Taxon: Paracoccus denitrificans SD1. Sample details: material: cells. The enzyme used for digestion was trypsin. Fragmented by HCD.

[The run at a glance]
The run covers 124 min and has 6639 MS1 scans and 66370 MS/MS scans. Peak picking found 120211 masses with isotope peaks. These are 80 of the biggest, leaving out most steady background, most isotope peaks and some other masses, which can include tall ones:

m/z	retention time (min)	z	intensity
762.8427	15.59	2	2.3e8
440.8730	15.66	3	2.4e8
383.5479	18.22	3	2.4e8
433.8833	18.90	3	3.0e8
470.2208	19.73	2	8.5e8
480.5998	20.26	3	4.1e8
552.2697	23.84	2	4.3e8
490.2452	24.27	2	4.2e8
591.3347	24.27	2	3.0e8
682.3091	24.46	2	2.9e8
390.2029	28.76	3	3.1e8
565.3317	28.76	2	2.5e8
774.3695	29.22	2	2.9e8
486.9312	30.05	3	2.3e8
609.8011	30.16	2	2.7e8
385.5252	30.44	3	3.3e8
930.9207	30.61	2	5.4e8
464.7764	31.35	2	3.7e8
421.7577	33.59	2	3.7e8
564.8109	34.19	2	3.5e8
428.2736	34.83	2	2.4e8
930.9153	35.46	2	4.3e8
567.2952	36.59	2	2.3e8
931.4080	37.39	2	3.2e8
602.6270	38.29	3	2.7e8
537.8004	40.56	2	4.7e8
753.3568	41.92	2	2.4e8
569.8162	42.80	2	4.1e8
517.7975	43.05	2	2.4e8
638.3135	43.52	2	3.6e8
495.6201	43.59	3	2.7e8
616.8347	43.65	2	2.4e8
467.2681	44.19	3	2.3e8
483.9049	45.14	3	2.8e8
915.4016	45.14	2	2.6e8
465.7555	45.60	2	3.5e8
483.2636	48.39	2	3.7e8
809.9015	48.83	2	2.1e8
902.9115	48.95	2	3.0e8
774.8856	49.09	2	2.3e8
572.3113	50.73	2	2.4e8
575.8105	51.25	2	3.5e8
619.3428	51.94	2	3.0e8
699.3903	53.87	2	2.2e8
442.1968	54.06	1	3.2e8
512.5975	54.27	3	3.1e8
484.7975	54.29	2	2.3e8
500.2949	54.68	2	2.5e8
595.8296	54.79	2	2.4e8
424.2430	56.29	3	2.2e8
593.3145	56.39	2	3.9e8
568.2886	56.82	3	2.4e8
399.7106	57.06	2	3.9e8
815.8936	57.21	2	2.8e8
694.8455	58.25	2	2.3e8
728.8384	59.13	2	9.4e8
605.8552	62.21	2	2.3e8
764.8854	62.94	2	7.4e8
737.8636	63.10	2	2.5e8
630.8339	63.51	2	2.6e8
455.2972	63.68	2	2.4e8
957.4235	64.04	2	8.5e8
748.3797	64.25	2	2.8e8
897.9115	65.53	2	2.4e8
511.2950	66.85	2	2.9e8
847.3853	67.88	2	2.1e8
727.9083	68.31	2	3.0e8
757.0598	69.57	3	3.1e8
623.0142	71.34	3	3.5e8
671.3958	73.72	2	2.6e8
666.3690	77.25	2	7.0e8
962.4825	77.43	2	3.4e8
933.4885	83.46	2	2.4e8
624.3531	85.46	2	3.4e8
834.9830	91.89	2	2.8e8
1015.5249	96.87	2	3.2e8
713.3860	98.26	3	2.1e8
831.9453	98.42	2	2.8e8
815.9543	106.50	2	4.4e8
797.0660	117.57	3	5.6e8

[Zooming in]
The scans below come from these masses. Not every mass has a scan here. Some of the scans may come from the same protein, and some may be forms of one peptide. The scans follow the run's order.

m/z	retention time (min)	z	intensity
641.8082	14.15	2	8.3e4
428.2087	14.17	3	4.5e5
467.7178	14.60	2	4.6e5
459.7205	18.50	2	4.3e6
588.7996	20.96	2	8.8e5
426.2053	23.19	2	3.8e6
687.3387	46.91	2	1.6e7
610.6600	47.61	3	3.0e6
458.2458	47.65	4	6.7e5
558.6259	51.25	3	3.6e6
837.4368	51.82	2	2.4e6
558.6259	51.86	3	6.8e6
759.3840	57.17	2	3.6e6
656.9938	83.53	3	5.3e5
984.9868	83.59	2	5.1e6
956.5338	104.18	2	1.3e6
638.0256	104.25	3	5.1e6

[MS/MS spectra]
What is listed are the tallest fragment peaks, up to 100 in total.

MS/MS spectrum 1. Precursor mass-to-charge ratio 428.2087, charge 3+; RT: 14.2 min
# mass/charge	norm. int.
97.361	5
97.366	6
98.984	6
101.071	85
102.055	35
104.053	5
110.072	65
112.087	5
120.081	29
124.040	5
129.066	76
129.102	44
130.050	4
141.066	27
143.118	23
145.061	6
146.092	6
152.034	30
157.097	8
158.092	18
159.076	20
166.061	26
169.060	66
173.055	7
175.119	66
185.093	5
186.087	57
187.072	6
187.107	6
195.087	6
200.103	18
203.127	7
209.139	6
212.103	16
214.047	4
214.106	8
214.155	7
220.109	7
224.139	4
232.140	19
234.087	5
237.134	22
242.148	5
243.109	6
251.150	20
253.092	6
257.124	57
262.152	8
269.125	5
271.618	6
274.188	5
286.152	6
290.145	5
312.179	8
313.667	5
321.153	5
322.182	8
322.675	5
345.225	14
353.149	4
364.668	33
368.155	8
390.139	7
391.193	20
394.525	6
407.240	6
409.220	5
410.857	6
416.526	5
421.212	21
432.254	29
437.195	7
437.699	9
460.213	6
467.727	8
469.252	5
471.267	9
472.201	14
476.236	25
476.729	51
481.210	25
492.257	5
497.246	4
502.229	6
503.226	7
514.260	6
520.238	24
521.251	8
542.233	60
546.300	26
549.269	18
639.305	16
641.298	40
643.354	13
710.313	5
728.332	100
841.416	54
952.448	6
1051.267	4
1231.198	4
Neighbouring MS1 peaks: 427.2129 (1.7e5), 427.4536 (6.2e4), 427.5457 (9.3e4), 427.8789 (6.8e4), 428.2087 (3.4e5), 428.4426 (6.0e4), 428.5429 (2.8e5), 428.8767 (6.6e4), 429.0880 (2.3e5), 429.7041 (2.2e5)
Sequences that fit:
#1 GQGAQLSVDHDR (99%)
Identified fragments: 101.071: Imm-Q, 110.072: Imm-H, 112.087: Imm-R-NH3, 129.066: int(GA), 158.092: a(2), 169.060: b(2)-NH3, 175.119: y(1), 186.087: b(2), 187.107: int(SV), 200.103: int(AQ), 214.106: y(3) 2+, 214.155: int(QL-CO), 242.148: int(QL), 243.109: b(3), 253.092: int(DH), 257.124: int(QGA), 271.618: y(4) 2+, 290.145: y(2), 321.153: y(5) 2+, 364.668: y(6) 2+, 421.212: y(7) 2+, 476.236: y(8)-H2O 2+, 476.729: y(8)-NH3 2+, 497.246: b(10) 2+, 542.233: y(4), 549.269: y(10) 2+, 641.298: y(5), 728.332: y(6), 841.416: y(7), 952.448: y(8)-NH3
Likely interfering peptide: IHGTTEPNSIGR/3 at m/z 427.89, with 232.140: y(2), 251.150: b(2), 345.225: y(3), 409.220: b(4), 432.254: y(4), 546.300: y(5), 639.305: b(6), 643.354: y(6)

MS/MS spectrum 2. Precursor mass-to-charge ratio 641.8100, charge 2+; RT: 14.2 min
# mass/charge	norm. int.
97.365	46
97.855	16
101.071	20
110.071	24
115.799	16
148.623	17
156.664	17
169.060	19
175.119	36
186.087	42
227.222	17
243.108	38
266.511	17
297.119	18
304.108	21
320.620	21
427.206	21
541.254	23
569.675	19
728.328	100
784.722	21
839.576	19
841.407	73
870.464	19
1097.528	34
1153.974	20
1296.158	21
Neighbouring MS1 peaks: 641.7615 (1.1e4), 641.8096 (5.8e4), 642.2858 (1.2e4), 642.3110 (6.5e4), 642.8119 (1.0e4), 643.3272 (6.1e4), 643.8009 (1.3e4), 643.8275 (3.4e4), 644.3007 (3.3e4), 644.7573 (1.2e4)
The same neutral mass as scan 1, in a different charge state and at about the same time. The peaks in common include that scan's b(2), b(3), y(1), y(6) and y(7).
Sequences that fit:
#1 GQGAQLSVDHDR (99%)
Identified fragments: 101.071: Imm-Q, 110.071: Imm-H, 169.060: b(2)-NH3, 175.119: y(1), 186.087: b(2), 243.108: b(3), 297.119: b(4)-NH3, 427.206: y(3), 728.328: y(6), 841.407: y(7), 1097.528: y(10)

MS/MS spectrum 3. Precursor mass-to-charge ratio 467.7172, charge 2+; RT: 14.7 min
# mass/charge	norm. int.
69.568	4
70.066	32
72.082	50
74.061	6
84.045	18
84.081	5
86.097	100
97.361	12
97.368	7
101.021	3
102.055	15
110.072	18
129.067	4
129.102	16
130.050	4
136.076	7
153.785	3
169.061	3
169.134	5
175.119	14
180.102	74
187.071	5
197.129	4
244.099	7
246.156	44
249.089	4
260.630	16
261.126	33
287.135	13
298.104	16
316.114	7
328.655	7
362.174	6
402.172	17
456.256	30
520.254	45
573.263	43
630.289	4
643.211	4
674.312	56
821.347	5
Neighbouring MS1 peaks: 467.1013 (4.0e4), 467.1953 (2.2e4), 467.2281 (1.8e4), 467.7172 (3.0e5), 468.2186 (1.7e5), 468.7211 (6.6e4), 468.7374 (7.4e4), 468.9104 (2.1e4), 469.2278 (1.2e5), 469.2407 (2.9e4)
Sequences that fit:
#1 IM[+15.9949]TPDDAR (99%)
Identified fragments: 70.066: Imm-P, 74.061: Imm-T, 86.097: Imm-L/I, 175.119: y(1), 187.071: int(DA), 197.129: b(2)-CH4SO, 246.156: y(2), 249.089: int(M[+15.9949]T), 261.126: b(2), 287.135: y(5) 2+, 328.655: y(6)-H2O 2+, 362.174: b(3), 402.172: y(7)-H2O 2+, 573.263: y(5), 674.312: y(6), 821.347: y(7)

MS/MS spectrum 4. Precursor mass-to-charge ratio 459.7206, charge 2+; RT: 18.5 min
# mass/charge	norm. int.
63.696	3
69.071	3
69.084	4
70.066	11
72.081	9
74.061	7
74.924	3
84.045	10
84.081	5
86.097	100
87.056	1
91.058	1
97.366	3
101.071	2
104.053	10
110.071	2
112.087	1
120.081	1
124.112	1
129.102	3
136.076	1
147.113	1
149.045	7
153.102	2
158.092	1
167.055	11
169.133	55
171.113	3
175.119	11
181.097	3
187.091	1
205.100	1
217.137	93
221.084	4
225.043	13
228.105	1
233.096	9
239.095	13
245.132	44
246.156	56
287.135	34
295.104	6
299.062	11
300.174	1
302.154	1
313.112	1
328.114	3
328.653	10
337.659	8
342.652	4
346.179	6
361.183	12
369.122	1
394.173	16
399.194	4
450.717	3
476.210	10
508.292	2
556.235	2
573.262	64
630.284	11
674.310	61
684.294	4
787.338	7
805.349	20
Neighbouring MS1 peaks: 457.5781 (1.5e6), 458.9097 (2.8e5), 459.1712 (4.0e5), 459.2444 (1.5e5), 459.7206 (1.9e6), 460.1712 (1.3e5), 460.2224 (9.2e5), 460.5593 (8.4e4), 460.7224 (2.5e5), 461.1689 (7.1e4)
Compared with scan 3, the neutral mass is about 15.99 Da lighter. Shared peaks include that scan's y(1), y(2), y(5), y(5) 2+ and y(6). Shifted by that mass: scan 3's b(2) to 245.132, b(3) to 346.179, y(7) to 805.349.
Sequences that fit:
#1 IMTPDDAR (99%)
Identified fragments: 70.066: Imm-P, 74.061: Imm-T, 86.097: Imm-L/I, 104.053: Imm-M, 112.087: Imm-R-NH3, 158.092: y(1)-NH3, 175.119: y(1), 205.100: int(MT-CO), 217.137: a(2), 233.096: int(MT), 245.132: b(2), 246.156: y(2), 287.135: y(5) 2+, 328.114: int(PDD), 328.653: y(6)-H2O 2+, 337.659: y(6) 2+, 346.179: b(3), 361.183: y(3), 394.173: y(7)-H2O 2+, 450.717: prec-H2O 2+, 476.210: y(4), 556.235: y(5)-NH3, 573.262: y(5), 674.310: y(6), 787.338: y(7)-H2O, 805.349: y(7)

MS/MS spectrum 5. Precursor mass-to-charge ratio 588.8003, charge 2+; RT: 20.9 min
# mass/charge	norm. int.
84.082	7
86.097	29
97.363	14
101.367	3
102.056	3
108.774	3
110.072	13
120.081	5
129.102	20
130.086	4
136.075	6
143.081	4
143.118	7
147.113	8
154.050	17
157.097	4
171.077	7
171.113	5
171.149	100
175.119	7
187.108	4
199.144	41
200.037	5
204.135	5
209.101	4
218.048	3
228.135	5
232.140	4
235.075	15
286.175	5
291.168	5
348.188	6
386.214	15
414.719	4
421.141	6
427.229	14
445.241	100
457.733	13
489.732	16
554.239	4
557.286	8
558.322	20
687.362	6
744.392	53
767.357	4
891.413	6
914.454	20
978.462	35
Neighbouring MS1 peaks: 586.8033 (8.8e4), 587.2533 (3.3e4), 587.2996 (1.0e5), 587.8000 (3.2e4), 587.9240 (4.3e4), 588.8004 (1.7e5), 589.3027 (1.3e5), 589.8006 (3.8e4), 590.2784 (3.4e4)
Sequences that fit:
#1 VVSM[+15.9949]GELPGSGK (99%)
Identified fragments: 84.082: Imm-K-NH3, 86.097: Imm-L/I, 102.056: Imm-E, 129.102: y(1)-H2O, 130.086: y(1)-NH3, 147.113: y(1), 171.149: a(2), 187.108: y(2)-NH3, 199.144: b(2), 204.135: y(2), 235.075: int(SM[+15.9949]), 286.175: b(3), 291.168: y(3), 348.188: y(4), 421.141: int(SM[+15.9949]GE), 427.229: y(5)-H2O, 445.241: y(5), 457.733: y(10)-CH4SO 2+, 489.732: y(10) 2+, 558.322: y(6), 687.362: y(7), 744.392: y(8), 891.413: y(9), 914.454: y(10)-CH4SO, 978.462: y(10)

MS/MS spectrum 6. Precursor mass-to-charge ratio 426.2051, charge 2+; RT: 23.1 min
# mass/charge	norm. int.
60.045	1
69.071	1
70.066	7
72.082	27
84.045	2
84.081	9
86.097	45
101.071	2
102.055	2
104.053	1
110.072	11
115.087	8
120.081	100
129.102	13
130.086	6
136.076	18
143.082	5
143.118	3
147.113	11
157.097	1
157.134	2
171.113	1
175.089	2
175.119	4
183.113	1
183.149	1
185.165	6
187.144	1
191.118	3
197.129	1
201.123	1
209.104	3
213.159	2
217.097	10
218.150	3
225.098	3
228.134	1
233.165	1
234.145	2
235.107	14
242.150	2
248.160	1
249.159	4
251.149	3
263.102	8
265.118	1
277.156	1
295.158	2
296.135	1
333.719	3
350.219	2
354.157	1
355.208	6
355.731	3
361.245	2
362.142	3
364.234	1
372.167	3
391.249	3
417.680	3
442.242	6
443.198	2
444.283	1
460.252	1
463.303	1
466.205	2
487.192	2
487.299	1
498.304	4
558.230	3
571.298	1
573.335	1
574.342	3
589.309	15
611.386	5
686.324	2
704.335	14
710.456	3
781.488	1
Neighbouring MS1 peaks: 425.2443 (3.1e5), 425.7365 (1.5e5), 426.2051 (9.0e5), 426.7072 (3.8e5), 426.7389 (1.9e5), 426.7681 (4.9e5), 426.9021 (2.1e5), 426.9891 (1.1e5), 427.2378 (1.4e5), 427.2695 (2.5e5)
Sequences that fit:
#1 FDFSHAK (99%)
Identified fragments: 60.045: Imm-S, 84.081: Imm-K-NH3, 110.072: Imm-H, 120.081: Imm-F, 129.102: y(1)-H2O, 130.086: y(1)-NH3, 147.113: y(1), 201.123: y(2)-NH3, 209.104: int(HA), 218.150: y(2), 225.098: int(SH), 235.107: a(2), 263.102: b(2), 295.158: y(5) 2+, 296.135: int(SHA), 354.157: int(FSH-H2O), 355.208: y(3), 372.167: int(FSH), 442.242: y(4), 487.192: int(DFSH), 571.298: y(5)-H2O, 589.309: y(5), 686.324: y(6)-H2O, 704.335: y(6)

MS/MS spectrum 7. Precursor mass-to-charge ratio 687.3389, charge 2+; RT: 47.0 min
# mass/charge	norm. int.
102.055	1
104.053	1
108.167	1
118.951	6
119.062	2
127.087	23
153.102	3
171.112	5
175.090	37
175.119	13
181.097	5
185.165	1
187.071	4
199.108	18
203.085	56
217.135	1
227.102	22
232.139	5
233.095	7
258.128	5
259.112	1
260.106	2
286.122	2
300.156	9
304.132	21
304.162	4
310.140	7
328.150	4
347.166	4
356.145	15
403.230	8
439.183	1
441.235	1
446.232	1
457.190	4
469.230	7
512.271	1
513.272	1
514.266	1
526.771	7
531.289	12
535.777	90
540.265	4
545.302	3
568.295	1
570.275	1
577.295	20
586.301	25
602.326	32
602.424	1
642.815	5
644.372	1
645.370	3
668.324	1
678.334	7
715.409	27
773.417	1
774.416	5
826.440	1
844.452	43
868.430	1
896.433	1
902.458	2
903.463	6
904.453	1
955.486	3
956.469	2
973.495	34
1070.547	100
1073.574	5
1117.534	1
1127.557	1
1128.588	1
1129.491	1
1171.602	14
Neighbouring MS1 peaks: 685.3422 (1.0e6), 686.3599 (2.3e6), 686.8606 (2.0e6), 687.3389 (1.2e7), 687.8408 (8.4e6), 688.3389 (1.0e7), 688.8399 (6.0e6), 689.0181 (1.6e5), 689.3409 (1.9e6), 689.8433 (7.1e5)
Sequences that fit:
#1 AMTPEELAQVER (99%)
Identified fragments: 102.055: Imm-E, 104.053: Imm-M, 171.112: int(TP-CO), 175.090: a(2), 175.119: y(1), 181.097: int(TP-H2O), 199.108: int(TP), 203.085: b(2), 227.102: int(PE), 233.095: int(MT), 286.122: b(3)-H2O, 304.132: b(3), 304.162: y(2), 310.140: int(TPE-H2O), 328.150: int(TPE), 356.145: int(PEE), 403.230: y(3), 457.190: int(TPEE), 469.230: int(PEEL), 514.266: y(4)-NH3, 526.771: y(9)-H2O 2+, 531.289: y(4), 535.777: y(9) 2+, 540.265: int(PEELA), 577.295: y(10)-H2O 2+, 586.301: y(10) 2+, 602.326: y(5), 642.815: y(11)-H2O 2+, 668.324: int(PEELAQ), 678.334: prec-H2O 2+, 715.409: y(6), 826.440: y(7)-H2O, 844.452: y(7), 955.486: y(8)-H2O, 956.469: y(8)-NH3, 973.495: y(8), 1070.547: y(9), 1171.602: y(10)

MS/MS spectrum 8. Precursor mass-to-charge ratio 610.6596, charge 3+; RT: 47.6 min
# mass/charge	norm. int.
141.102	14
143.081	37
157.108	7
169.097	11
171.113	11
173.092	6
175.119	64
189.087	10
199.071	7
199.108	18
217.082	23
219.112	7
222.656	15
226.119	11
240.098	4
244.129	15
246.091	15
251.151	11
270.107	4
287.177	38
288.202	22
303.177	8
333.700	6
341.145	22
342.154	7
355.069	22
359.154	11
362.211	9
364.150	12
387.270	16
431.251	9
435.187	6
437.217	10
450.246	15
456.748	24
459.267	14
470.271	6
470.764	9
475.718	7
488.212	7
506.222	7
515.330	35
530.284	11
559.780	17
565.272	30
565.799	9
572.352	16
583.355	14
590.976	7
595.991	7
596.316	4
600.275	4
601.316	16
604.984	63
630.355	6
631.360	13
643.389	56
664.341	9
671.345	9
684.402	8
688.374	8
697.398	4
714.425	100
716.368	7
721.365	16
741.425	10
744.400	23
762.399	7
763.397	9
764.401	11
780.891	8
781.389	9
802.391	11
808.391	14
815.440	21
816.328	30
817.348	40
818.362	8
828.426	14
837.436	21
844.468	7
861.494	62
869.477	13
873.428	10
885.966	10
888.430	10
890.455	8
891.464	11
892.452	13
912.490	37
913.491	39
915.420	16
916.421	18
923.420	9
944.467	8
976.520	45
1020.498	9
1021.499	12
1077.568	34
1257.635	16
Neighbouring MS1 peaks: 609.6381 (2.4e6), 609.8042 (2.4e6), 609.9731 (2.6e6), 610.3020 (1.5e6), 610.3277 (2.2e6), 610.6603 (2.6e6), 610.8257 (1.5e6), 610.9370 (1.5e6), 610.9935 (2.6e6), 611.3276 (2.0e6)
Sequences that fit:
#1 RIEALTGQAAMDELRR (99%)
Identified fragments: 157.108: y(1)-H2O, 175.119: y(1), 222.656: y(3) 2+, 287.177: y(4) 2+, 333.700: b(6)-H2O 2+, 362.211: b(7)-H2O 2+, 437.217: y(7)-NH3 2+, 470.271: b(4), 470.764: b(9) 2+, 565.272: y(10)-NH3 2+, 583.355: b(5), 604.984: prec-NH3 3+, 671.345: y(5)-NH3, 684.402: b(6), 688.374: y(5), 716.368: y(13) 2+, 741.425: b(7), 780.891: y(14) 2+, 781.389: y(14) 2+ 13C, 802.391: y(6)-NH3, 828.426: b(15) 2+, 837.436: y(15) 2+, 869.477: b(8), 873.428: y(7)-NH3, 890.455: y(7), 944.467: y(8)-NH3, 1257.635: b(12)
Likely interfering peptide: HLGEYTDVPAGDIGVGAR/3 at m/z 609.64, with 251.151: b(2), 303.177: y(3), 459.267: y(5), 572.352: y(6), 600.275: b(5), 744.400: y(8), 815.440: y(9), 912.490: y(10), 915.420: b(8)

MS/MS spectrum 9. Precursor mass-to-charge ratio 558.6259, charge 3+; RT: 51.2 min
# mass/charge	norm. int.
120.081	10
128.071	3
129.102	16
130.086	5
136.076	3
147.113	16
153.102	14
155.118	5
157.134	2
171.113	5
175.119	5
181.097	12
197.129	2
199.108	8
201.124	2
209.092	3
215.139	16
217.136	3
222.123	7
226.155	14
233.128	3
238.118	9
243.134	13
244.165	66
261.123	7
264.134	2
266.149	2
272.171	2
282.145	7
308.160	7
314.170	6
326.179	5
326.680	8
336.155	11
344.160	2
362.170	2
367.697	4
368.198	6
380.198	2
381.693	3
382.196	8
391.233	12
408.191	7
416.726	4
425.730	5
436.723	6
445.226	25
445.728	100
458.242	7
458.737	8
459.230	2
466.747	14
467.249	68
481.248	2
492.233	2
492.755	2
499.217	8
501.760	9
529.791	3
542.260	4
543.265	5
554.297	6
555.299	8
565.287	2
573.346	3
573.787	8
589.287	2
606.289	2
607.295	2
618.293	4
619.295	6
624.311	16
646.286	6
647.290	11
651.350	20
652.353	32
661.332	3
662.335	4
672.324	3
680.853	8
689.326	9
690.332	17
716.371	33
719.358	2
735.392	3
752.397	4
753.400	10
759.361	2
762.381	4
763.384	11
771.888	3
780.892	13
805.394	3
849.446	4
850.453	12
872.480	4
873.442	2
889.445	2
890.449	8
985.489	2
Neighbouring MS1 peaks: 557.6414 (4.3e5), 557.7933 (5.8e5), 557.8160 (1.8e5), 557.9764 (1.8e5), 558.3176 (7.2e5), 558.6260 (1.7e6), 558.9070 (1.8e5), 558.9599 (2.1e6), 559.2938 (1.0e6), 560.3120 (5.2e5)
Against scan 8, the neutral mass is about 156.10 Da lighter. Shared peaks include scan 8's y(1), y(7), y(13) 2+ and y(14) 2+. Shifted by that mass: scan 8's b(4) to 314.170 (b(3) here).
Sequences that fit:
#1 IEALTGQAAMDELRR (99%)
Identified fragments: 175.119: y(1), 215.139: a(2), 243.134: b(2), 314.170: b(3), 436.723: y(7)-H2O 2+, 445.728: y(7) 2+, 481.248: y(8) 2+, 573.346: y(4), 573.787: y(10) 2+, 624.311: y(11) 2+, 680.853: y(12) 2+, 716.371: y(13) 2+, 771.888: y(14)-H2O 2+, 780.892: y(14) 2+, 890.449: y(7)

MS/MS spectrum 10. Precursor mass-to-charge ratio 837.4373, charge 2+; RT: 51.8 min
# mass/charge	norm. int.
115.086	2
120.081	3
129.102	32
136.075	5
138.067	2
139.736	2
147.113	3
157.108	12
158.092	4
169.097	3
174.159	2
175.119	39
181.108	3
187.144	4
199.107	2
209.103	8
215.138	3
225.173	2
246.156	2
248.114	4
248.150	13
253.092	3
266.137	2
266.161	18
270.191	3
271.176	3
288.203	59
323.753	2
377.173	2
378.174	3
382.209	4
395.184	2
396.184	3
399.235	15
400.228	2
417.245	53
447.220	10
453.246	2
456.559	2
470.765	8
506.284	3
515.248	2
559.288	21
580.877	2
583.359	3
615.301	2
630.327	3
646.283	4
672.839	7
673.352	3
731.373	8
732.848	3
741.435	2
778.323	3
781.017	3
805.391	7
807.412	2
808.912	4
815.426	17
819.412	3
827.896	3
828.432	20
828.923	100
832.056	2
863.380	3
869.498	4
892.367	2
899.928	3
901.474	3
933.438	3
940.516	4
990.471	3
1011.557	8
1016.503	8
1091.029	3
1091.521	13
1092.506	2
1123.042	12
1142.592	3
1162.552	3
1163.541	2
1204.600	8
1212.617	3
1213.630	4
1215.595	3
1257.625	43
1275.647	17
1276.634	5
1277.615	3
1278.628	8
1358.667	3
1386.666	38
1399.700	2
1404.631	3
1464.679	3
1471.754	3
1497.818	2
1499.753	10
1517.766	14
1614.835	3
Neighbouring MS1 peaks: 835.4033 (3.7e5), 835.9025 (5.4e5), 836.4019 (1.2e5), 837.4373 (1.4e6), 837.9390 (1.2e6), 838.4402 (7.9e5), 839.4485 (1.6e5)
Against scan 8, the neutral mass is about 156.10 Da lighter. Recurring here: that scan's b(5), b(7), b(9) 2+, b(12) and y(1).
Sequences that fit:
#1 RIEALTGQAAMDELR (99%)
Identified fragments: 157.108: y(1)-H2O, 158.092: y(1)-NH3, 175.119: y(1), 187.144: int(LT-CO), 215.138: int(LT), 270.191: b(2), 271.176: y(2)-NH3, 288.203: y(2), 382.209: b(3)-NH3, 399.235: b(3), 417.245: y(3), 453.246: b(4)-NH3, 470.765: b(9) 2+, 506.284: b(10) 2+, 515.248: y(4)-NH3, 583.359: b(5), 646.283: y(5)-NH3, 741.435: b(7), 805.391: y(7), 828.432: prec-H2O 2+, 828.923: prec-NH3 2+, 869.498: b(8), 933.438: y(8), 940.516: b(9), 990.471: y(9), 1011.557: b(10), 1091.521: y(10), 1142.592: b(11), 1204.600: y(11), 1257.625: b(12), 1275.647: y(12), 1358.667: a(13), 1386.666: b(13), 1471.754: a(14), 1499.753: b(14), 1517.766: y(14)

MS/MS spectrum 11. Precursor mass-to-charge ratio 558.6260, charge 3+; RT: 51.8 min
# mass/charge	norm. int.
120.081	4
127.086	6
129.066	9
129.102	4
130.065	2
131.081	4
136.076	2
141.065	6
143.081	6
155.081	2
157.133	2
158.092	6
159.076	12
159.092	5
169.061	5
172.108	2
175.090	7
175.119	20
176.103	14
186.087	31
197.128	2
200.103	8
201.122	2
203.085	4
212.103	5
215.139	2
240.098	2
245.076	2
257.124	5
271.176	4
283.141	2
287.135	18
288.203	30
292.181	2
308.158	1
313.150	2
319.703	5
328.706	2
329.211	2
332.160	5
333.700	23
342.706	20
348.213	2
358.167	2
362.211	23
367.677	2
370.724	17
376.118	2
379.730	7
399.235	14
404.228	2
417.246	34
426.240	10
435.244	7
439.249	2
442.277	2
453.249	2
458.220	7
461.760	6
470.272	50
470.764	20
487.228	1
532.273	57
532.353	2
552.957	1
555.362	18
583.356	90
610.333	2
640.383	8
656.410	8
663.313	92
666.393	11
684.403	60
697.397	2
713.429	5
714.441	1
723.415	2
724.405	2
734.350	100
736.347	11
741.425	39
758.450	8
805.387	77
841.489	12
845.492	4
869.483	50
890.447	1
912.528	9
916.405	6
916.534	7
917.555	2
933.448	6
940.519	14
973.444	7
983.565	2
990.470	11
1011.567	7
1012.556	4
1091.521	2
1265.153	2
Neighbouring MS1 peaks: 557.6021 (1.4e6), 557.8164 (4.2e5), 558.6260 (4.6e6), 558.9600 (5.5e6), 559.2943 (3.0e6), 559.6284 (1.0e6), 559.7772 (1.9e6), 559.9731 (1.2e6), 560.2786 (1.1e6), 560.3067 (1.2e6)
The same neutral mass as scan 10, at another charge and at about the same time. Recurring here: scan 10's b(10), y(1), y(2), y(3), y(7), y(8), y(9) and y(10).
Sequences that fit:
#1 RIEALTGQAAMDELR (99%)
Identified fragments: 127.086: b(2)-NH3 2+, 131.081: int(TG-CO), 141.065: int(TG-H2O), 143.081: int(AA), 158.092: y(1)-NH3, 159.076: int(TG), 172.108: int(QA-CO), 175.090: int(AM-CO), 175.119: y(1), 186.087: int(GQ), 197.128: int(LT-H2O), 200.103: int(QA), 203.085: int(AM), 215.139: int(LT), 245.076: int(DE), 257.124: int(GQA), 271.176: y(2)-NH3, 287.135: int(TGQ), 288.203: y(2), 292.181: b(5) 2+, 332.160: y(5) 2+, 333.700: b(6)-H2O 2+, 342.706: b(6) 2+, 362.211: b(7)-H2O 2+, 367.677: y(6) 2+, 376.118: int(MDE), 399.235: b(3), 417.246: y(3), 426.240: b(8)-H2O 2+, 435.244: b(8) 2+, 442.277: a(4), 453.249: b(4)-NH3, 458.220: y(8)-H2O 2+, 461.760: b(9)-H2O 2+, 470.272: b(4), 470.764: b(9) 2+, 487.228: y(9)-NH3 2+, 532.273: y(4), 555.362: a(5), 583.356: b(5), 656.410: a(6), 663.313: y(5), 666.393: b(6)-H2O, 684.403: b(6), 713.429: a(7), 723.415: b(7)-H2O, 724.405: b(7)-NH3, 734.350: y(6), 741.425: b(7), 805.387: y(7), 841.489: a(8), 869.483: b(8), 912.528: a(9), 933.448: y(8), 940.519: b(9), 973.444: y(9)-NH3, 983.565: a(10), 990.470: y(9), 1011.567: b(10), 1091.521: y(10)

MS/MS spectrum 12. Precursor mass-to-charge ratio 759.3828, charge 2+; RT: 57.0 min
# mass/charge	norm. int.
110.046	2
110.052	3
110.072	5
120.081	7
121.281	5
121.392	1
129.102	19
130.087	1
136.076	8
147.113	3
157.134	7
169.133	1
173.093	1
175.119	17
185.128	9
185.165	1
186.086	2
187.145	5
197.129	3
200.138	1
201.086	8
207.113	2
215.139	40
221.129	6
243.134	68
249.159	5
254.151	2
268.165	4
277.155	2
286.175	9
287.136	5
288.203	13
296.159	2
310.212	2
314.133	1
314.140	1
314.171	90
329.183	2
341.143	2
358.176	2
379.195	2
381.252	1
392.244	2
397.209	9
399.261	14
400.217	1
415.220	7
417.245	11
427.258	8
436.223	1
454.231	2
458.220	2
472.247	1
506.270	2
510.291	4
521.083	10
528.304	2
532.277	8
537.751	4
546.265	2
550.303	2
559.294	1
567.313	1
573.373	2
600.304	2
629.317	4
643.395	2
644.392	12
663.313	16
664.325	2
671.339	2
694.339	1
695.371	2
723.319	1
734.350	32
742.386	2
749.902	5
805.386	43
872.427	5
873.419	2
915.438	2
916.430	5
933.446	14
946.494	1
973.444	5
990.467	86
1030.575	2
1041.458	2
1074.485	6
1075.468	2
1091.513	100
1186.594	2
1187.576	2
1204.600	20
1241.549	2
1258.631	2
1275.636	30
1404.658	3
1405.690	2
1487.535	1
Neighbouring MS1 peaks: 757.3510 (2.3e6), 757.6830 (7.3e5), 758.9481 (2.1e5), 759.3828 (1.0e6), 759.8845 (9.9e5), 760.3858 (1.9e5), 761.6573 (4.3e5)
Compared with scan 9, the neutral mass is about 156.10 Da lighter. Shared peaks include that scan's b(2), b(3) and y(1). Shifted by that mass, divided by the ion's charge: scan 9's y(4) to 417.245 (y(3) here), y(7) to 734.350 (y(6) here), y(11) 2+ to 546.265 (y(10) 2+ here).
Sequences that fit:
#1 IEALTGQAAMDELR (99%)
Identified fragments: 157.134: int(AL-CO), 173.093: int(EA-CO), 175.119: y(1), 185.128: int(AL), 186.086: int(GQ), 201.086: int(EA), 215.139: a(2), 243.134: b(2), 286.175: a(3), 287.136: int(TGQ), 288.203: y(2), 296.159: b(3)-H2O, 314.171: b(3), 399.261: a(4), 400.217: y(3)-NH3, 415.220: int(EALT), 417.245: y(3), 427.258: b(4), 458.220: y(8)-H2O 2+, 510.291: b(5)-H2O, 528.304: b(5), 532.277: y(4), 537.751: y(10)-NH3 2+, 546.265: y(10) 2+, 567.313: b(6)-H2O, 629.317: y(12)-H2O 2+, 663.313: y(5), 695.371: b(7)-H2O, 734.350: y(6), 805.386: y(7), 915.438: y(8)-H2O, 933.446: y(8), 973.444: y(9)-NH3, 990.467: y(9), 1074.485: y(10)-NH3, 1091.513: y(10), 1186.594: y(11)-H2O, 1187.576: y(11)-NH3, 1204.600: y(11), 1275.636: y(12)

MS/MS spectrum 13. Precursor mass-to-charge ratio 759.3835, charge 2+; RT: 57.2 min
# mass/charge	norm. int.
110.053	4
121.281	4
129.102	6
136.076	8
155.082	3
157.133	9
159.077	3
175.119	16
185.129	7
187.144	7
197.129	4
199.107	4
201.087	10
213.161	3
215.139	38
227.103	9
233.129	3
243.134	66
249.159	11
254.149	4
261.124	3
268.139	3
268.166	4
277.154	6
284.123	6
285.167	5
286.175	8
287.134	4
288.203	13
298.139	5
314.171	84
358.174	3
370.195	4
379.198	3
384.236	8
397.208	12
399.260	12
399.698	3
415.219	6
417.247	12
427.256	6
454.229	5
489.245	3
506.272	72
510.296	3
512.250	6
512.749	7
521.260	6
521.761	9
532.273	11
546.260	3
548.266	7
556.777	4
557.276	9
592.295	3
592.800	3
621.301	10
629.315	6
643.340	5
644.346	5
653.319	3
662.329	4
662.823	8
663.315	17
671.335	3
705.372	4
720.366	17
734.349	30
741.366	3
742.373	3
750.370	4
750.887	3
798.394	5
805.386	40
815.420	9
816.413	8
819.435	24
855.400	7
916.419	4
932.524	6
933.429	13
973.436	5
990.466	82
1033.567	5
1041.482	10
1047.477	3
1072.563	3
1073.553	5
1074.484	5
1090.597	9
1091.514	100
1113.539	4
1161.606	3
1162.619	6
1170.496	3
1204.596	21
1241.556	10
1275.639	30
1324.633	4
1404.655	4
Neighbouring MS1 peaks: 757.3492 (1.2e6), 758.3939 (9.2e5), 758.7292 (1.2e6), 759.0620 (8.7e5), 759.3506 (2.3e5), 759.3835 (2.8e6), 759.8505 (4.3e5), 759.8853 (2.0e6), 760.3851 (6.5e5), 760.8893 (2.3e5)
Same precursor as scan 12 and at about the same time. Recurring here: scan 12's y(5), y(6), y(7), y(9), y(10), y(10) 2+, y(11) and y(12).
Sequences that fit:
#1 IEALTGQAAMDELR (99%)
Identified fragments: 157.133: int(AL-CO), 159.077: int(TG), 175.119: y(1), 185.129: int(AL), 201.087: int(EA), 215.139: a(2), 243.134: b(2), 286.175: a(3), 287.134: int(TGQ), 288.203: y(2), 314.171: b(3), 358.174: int(TGQA), 399.260: a(4), 415.219: int(EALT), 417.247: y(3), 427.256: b(4), 510.296: b(5)-H2O, 532.273: y(4), 546.260: y(10) 2+, 629.315: y(12)-H2O 2+, 663.315: y(5), 734.349: y(6), 805.386: y(7), 916.419: y(8)-NH3, 973.436: y(9)-NH3, 990.466: y(9), 1074.484: y(10)-NH3, 1091.514: y(10), 1204.596: y(11), 1275.639: y(12)
Likely interfering peptide: QRVPYNGPEAAGTIVVDPYAR/3 at m/z 758.39, with 285.167: b(2), 384.236: b(3), 506.272: y(4), 621.301: y(5), 644.346: b(5), 720.366: y(6), 815.420: b(7), 819.435: y(7), 932.524: y(8), 1033.567: y(9)

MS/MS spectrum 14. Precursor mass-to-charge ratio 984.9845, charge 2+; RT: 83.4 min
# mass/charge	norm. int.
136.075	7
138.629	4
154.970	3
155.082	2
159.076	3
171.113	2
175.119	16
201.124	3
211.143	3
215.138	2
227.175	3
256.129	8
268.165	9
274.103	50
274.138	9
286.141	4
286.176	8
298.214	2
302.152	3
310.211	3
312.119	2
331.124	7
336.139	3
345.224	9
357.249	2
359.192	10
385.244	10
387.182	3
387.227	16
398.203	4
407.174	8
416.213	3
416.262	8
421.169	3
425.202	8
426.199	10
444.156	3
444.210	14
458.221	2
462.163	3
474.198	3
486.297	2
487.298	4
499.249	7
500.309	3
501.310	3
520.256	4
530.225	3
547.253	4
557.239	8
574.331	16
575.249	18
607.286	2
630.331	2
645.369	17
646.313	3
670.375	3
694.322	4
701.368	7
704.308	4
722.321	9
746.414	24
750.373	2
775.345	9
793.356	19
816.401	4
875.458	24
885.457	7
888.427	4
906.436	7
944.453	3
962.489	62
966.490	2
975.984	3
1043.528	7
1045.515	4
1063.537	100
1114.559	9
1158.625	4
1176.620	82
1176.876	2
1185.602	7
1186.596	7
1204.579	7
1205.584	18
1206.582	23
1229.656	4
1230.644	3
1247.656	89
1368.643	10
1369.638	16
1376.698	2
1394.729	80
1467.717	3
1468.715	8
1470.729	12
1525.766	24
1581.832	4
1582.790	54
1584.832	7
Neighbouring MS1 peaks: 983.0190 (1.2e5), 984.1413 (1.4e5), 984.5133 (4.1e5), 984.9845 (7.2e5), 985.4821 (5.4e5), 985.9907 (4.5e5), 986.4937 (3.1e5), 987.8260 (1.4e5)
Sequences that fit:
#1 TGDIGMFALTSETASAAGIR (99%)
Identified fragments: 159.076: b(2), 171.113: int(IG), 175.119: y(1), 215.138: int(LT), 268.165: int(ALT-H2O), 274.103: b(3), 286.141: int(GDI), 286.176: int(ALT), 302.152: int(IGM), 336.139: int(GMF), 345.224: y(3), 407.174: int(GMFA), 416.213: a(5), 416.262: y(4), 426.199: b(5)-H2O, 444.210: b(5), 487.298: y(5), 547.253: a(6), 557.239: b(6)-H2O, 574.331: y(6), 575.249: b(6), 645.369: y(7), 694.322: a(7), 704.308: b(7)-H2O, 722.321: b(7), 746.414: y(8), 775.345: b(8)-H2O, 793.356: b(8), 875.458: y(9), 888.427: b(9)-H2O, 906.436: b(9), 962.489: y(10), 975.984: prec-H2O 2+, 1063.537: y(11), 1176.620: y(12), 1229.656: y(13)-H2O, 1247.656: y(13), 1394.729: y(14), 1525.766: y(15), 1582.790: y(16)

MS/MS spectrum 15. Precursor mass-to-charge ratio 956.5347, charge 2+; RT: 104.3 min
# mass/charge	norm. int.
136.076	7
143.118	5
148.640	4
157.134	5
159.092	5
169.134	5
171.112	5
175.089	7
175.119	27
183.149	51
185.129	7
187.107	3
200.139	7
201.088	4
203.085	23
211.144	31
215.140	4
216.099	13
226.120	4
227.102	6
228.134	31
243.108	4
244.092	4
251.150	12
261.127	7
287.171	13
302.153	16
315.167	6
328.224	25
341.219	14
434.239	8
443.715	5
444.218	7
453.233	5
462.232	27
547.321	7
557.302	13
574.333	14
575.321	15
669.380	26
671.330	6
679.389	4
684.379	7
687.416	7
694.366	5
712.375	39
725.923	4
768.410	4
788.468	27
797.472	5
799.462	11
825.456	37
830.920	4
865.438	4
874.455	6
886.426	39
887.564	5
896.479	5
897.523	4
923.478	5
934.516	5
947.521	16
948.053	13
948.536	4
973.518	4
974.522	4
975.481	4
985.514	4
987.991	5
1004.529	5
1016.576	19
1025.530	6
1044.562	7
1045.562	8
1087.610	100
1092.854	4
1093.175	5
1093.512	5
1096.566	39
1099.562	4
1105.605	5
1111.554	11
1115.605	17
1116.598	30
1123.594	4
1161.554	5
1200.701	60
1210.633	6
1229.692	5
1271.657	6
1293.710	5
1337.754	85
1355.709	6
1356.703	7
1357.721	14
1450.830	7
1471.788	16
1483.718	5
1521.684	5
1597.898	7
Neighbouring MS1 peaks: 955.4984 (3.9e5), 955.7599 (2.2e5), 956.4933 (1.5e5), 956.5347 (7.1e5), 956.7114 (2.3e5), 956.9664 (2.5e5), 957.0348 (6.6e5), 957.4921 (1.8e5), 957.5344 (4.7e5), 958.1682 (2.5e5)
Sequences that fit:
#1 TGGVFIHIAEVTLGTIQR (99%)
Identified fragments: 143.118: int(LG-CO), 157.134: int(IA-CO), 171.112: int(LG), 175.119: y(1), 185.129: int(IA), 201.088: int(AE), 215.140: int(TL), 216.099: b(3), 251.150: int(IH), 287.171: a(4), 315.167: b(4), 434.239: a(5), 444.218: b(5)-H2O, 462.232: b(5), 547.321: a(6), 557.302: b(6)-H2O, 574.333: y(5), 575.321: b(6), 669.380: y(12) 2+, 684.379: a(7), 687.416: y(6), 694.366: b(7)-H2O, 712.375: b(7), 725.923: y(13) 2+, 788.468: y(7), 797.472: a(8), 799.462: y(14) 2+, 825.456: b(8), 947.521: prec-H2O 2+, 1016.576: y(9), 1025.530: b(10), 1087.610: y(10), 1200.701: y(11), 1337.754: y(12), 1450.830: y(13), 1597.898: y(14)

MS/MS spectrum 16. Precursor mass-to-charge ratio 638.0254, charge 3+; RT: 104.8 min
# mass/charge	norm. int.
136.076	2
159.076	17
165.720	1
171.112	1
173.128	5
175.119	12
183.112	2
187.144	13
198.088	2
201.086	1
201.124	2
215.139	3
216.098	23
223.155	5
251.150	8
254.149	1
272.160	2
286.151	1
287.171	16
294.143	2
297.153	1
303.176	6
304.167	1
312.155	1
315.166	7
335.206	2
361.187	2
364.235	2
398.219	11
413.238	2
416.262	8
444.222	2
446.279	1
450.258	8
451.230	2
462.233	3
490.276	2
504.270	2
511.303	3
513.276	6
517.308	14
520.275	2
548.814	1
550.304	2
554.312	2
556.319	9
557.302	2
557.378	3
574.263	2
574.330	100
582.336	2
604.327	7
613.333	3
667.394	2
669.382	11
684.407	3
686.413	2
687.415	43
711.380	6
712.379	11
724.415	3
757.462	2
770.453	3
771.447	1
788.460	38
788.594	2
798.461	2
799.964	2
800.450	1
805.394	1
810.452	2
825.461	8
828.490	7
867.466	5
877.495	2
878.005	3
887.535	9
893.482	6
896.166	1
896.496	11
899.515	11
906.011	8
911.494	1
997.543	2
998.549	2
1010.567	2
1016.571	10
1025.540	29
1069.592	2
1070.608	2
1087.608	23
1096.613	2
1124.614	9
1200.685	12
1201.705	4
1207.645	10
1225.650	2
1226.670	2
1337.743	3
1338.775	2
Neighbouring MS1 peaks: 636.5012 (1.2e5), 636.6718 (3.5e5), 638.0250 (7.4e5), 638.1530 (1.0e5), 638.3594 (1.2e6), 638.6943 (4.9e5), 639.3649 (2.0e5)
The same neutral mass as scan 15, at another charge and at about the same time. Shared peaks include that scan's y(5), y(6), y(7), y(9), y(10), y(11), y(12) and y(12) 2+.
Sequences that fit:
#1 TGGVFIHIAEVTLGTIQR (99%)
Identified fragments: 159.076: b(2), 171.112: int(LG), 173.128: int(VT-CO), 175.119: y(1), 183.112: int(VT-H2O), 187.144: int(TL-CO), 198.088: b(3)-H2O, 201.086: int(AE), 201.124: int(VT), 215.139: int(TL), 216.098: b(3), 223.155: int(IH-CO), 251.150: int(IH), 254.149: int(TLG-H2O), 272.160: int(TLG), 286.151: y(2)-NH3, 287.171: a(4), 297.153: b(4)-H2O, 303.176: y(2), 304.167: int(GVF), 315.166: b(4), 335.206: y(6)-H2O 2+, 361.187: int(GGVF), 364.235: int(IHI), 398.219: int(FIH), 413.238: b(8) 2+, 416.262: y(3), 444.222: b(5)-H2O, 451.230: int(HIAE), 462.233: b(5), 504.270: b(10)-H2O 2+, 511.303: int(FIHI), 513.276: b(10) 2+, 517.308: y(4), 556.319: y(5)-H2O, 557.302: b(6)-H2O, 574.330: y(5), 604.327: b(12)-H2O 2+, 613.333: b(12) 2+, 669.382: y(12) 2+, 687.415: y(6), 712.379: b(7), 770.453: y(7)-H2O, 788.460: y(7), 825.461: b(8), 877.495: y(16) 2+, 887.535: y(8), 896.496: b(9), 906.011: y(17) 2+, 997.543: a(10), 1016.571: y(9), 1025.540: b(10), 1069.592: y(10)-H2O, 1087.608: y(10), 1096.613: a(11), 1124.614: b(11), 1200.685: y(11), 1207.645: b(12)-H2O, 1225.650: b(12), 1337.743: y(12)

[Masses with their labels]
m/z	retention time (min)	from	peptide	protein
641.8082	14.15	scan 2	GQGAQLSVDHDR	alaS
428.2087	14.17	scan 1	GQGAQLSVDHDR	alaS
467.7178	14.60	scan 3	IM[+15.9949]TPDDAR	alaS
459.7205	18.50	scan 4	IMTPDDAR	alaS
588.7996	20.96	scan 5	VVSM[+15.9949]GELPGSGK	alaS
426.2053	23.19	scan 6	FDFSHAK	alaS
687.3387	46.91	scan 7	AMTPEELAQVER	alaS
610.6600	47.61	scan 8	RIEALTGQAAMDELRR	alaS
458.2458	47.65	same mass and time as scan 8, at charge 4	RIEALTGQAAMDELRR	alaS
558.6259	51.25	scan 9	IEALTGQAAMDELRR	alaS
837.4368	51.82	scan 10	RIEALTGQAAMDELR	alaS
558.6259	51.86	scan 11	RIEALTGQAAMDELR	alaS
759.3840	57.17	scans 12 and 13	IEALTGQAAMDELR	alaS
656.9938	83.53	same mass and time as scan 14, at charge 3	TGDIGMFALTSETASAAGIR	alaS
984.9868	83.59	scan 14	TGDIGMFALTSETASAAGIR	alaS
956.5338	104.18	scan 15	TGGVFIHIAEVTLGTIQR	alaS
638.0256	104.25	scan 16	TGGVFIHIAEVTLGTIQR	alaS

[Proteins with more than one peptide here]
- Scans 1, 2, 3, 4, 5, 6, 7, 8, 9, 10, 11, 12, 13, 14, 15 and 16: 11 peptides of Alanine--tRNA ligase (alaS, A1AZL6). These scans cover residues 526-555, 595-613, 629-636, 654-665 and 685-720 of its 885 residues.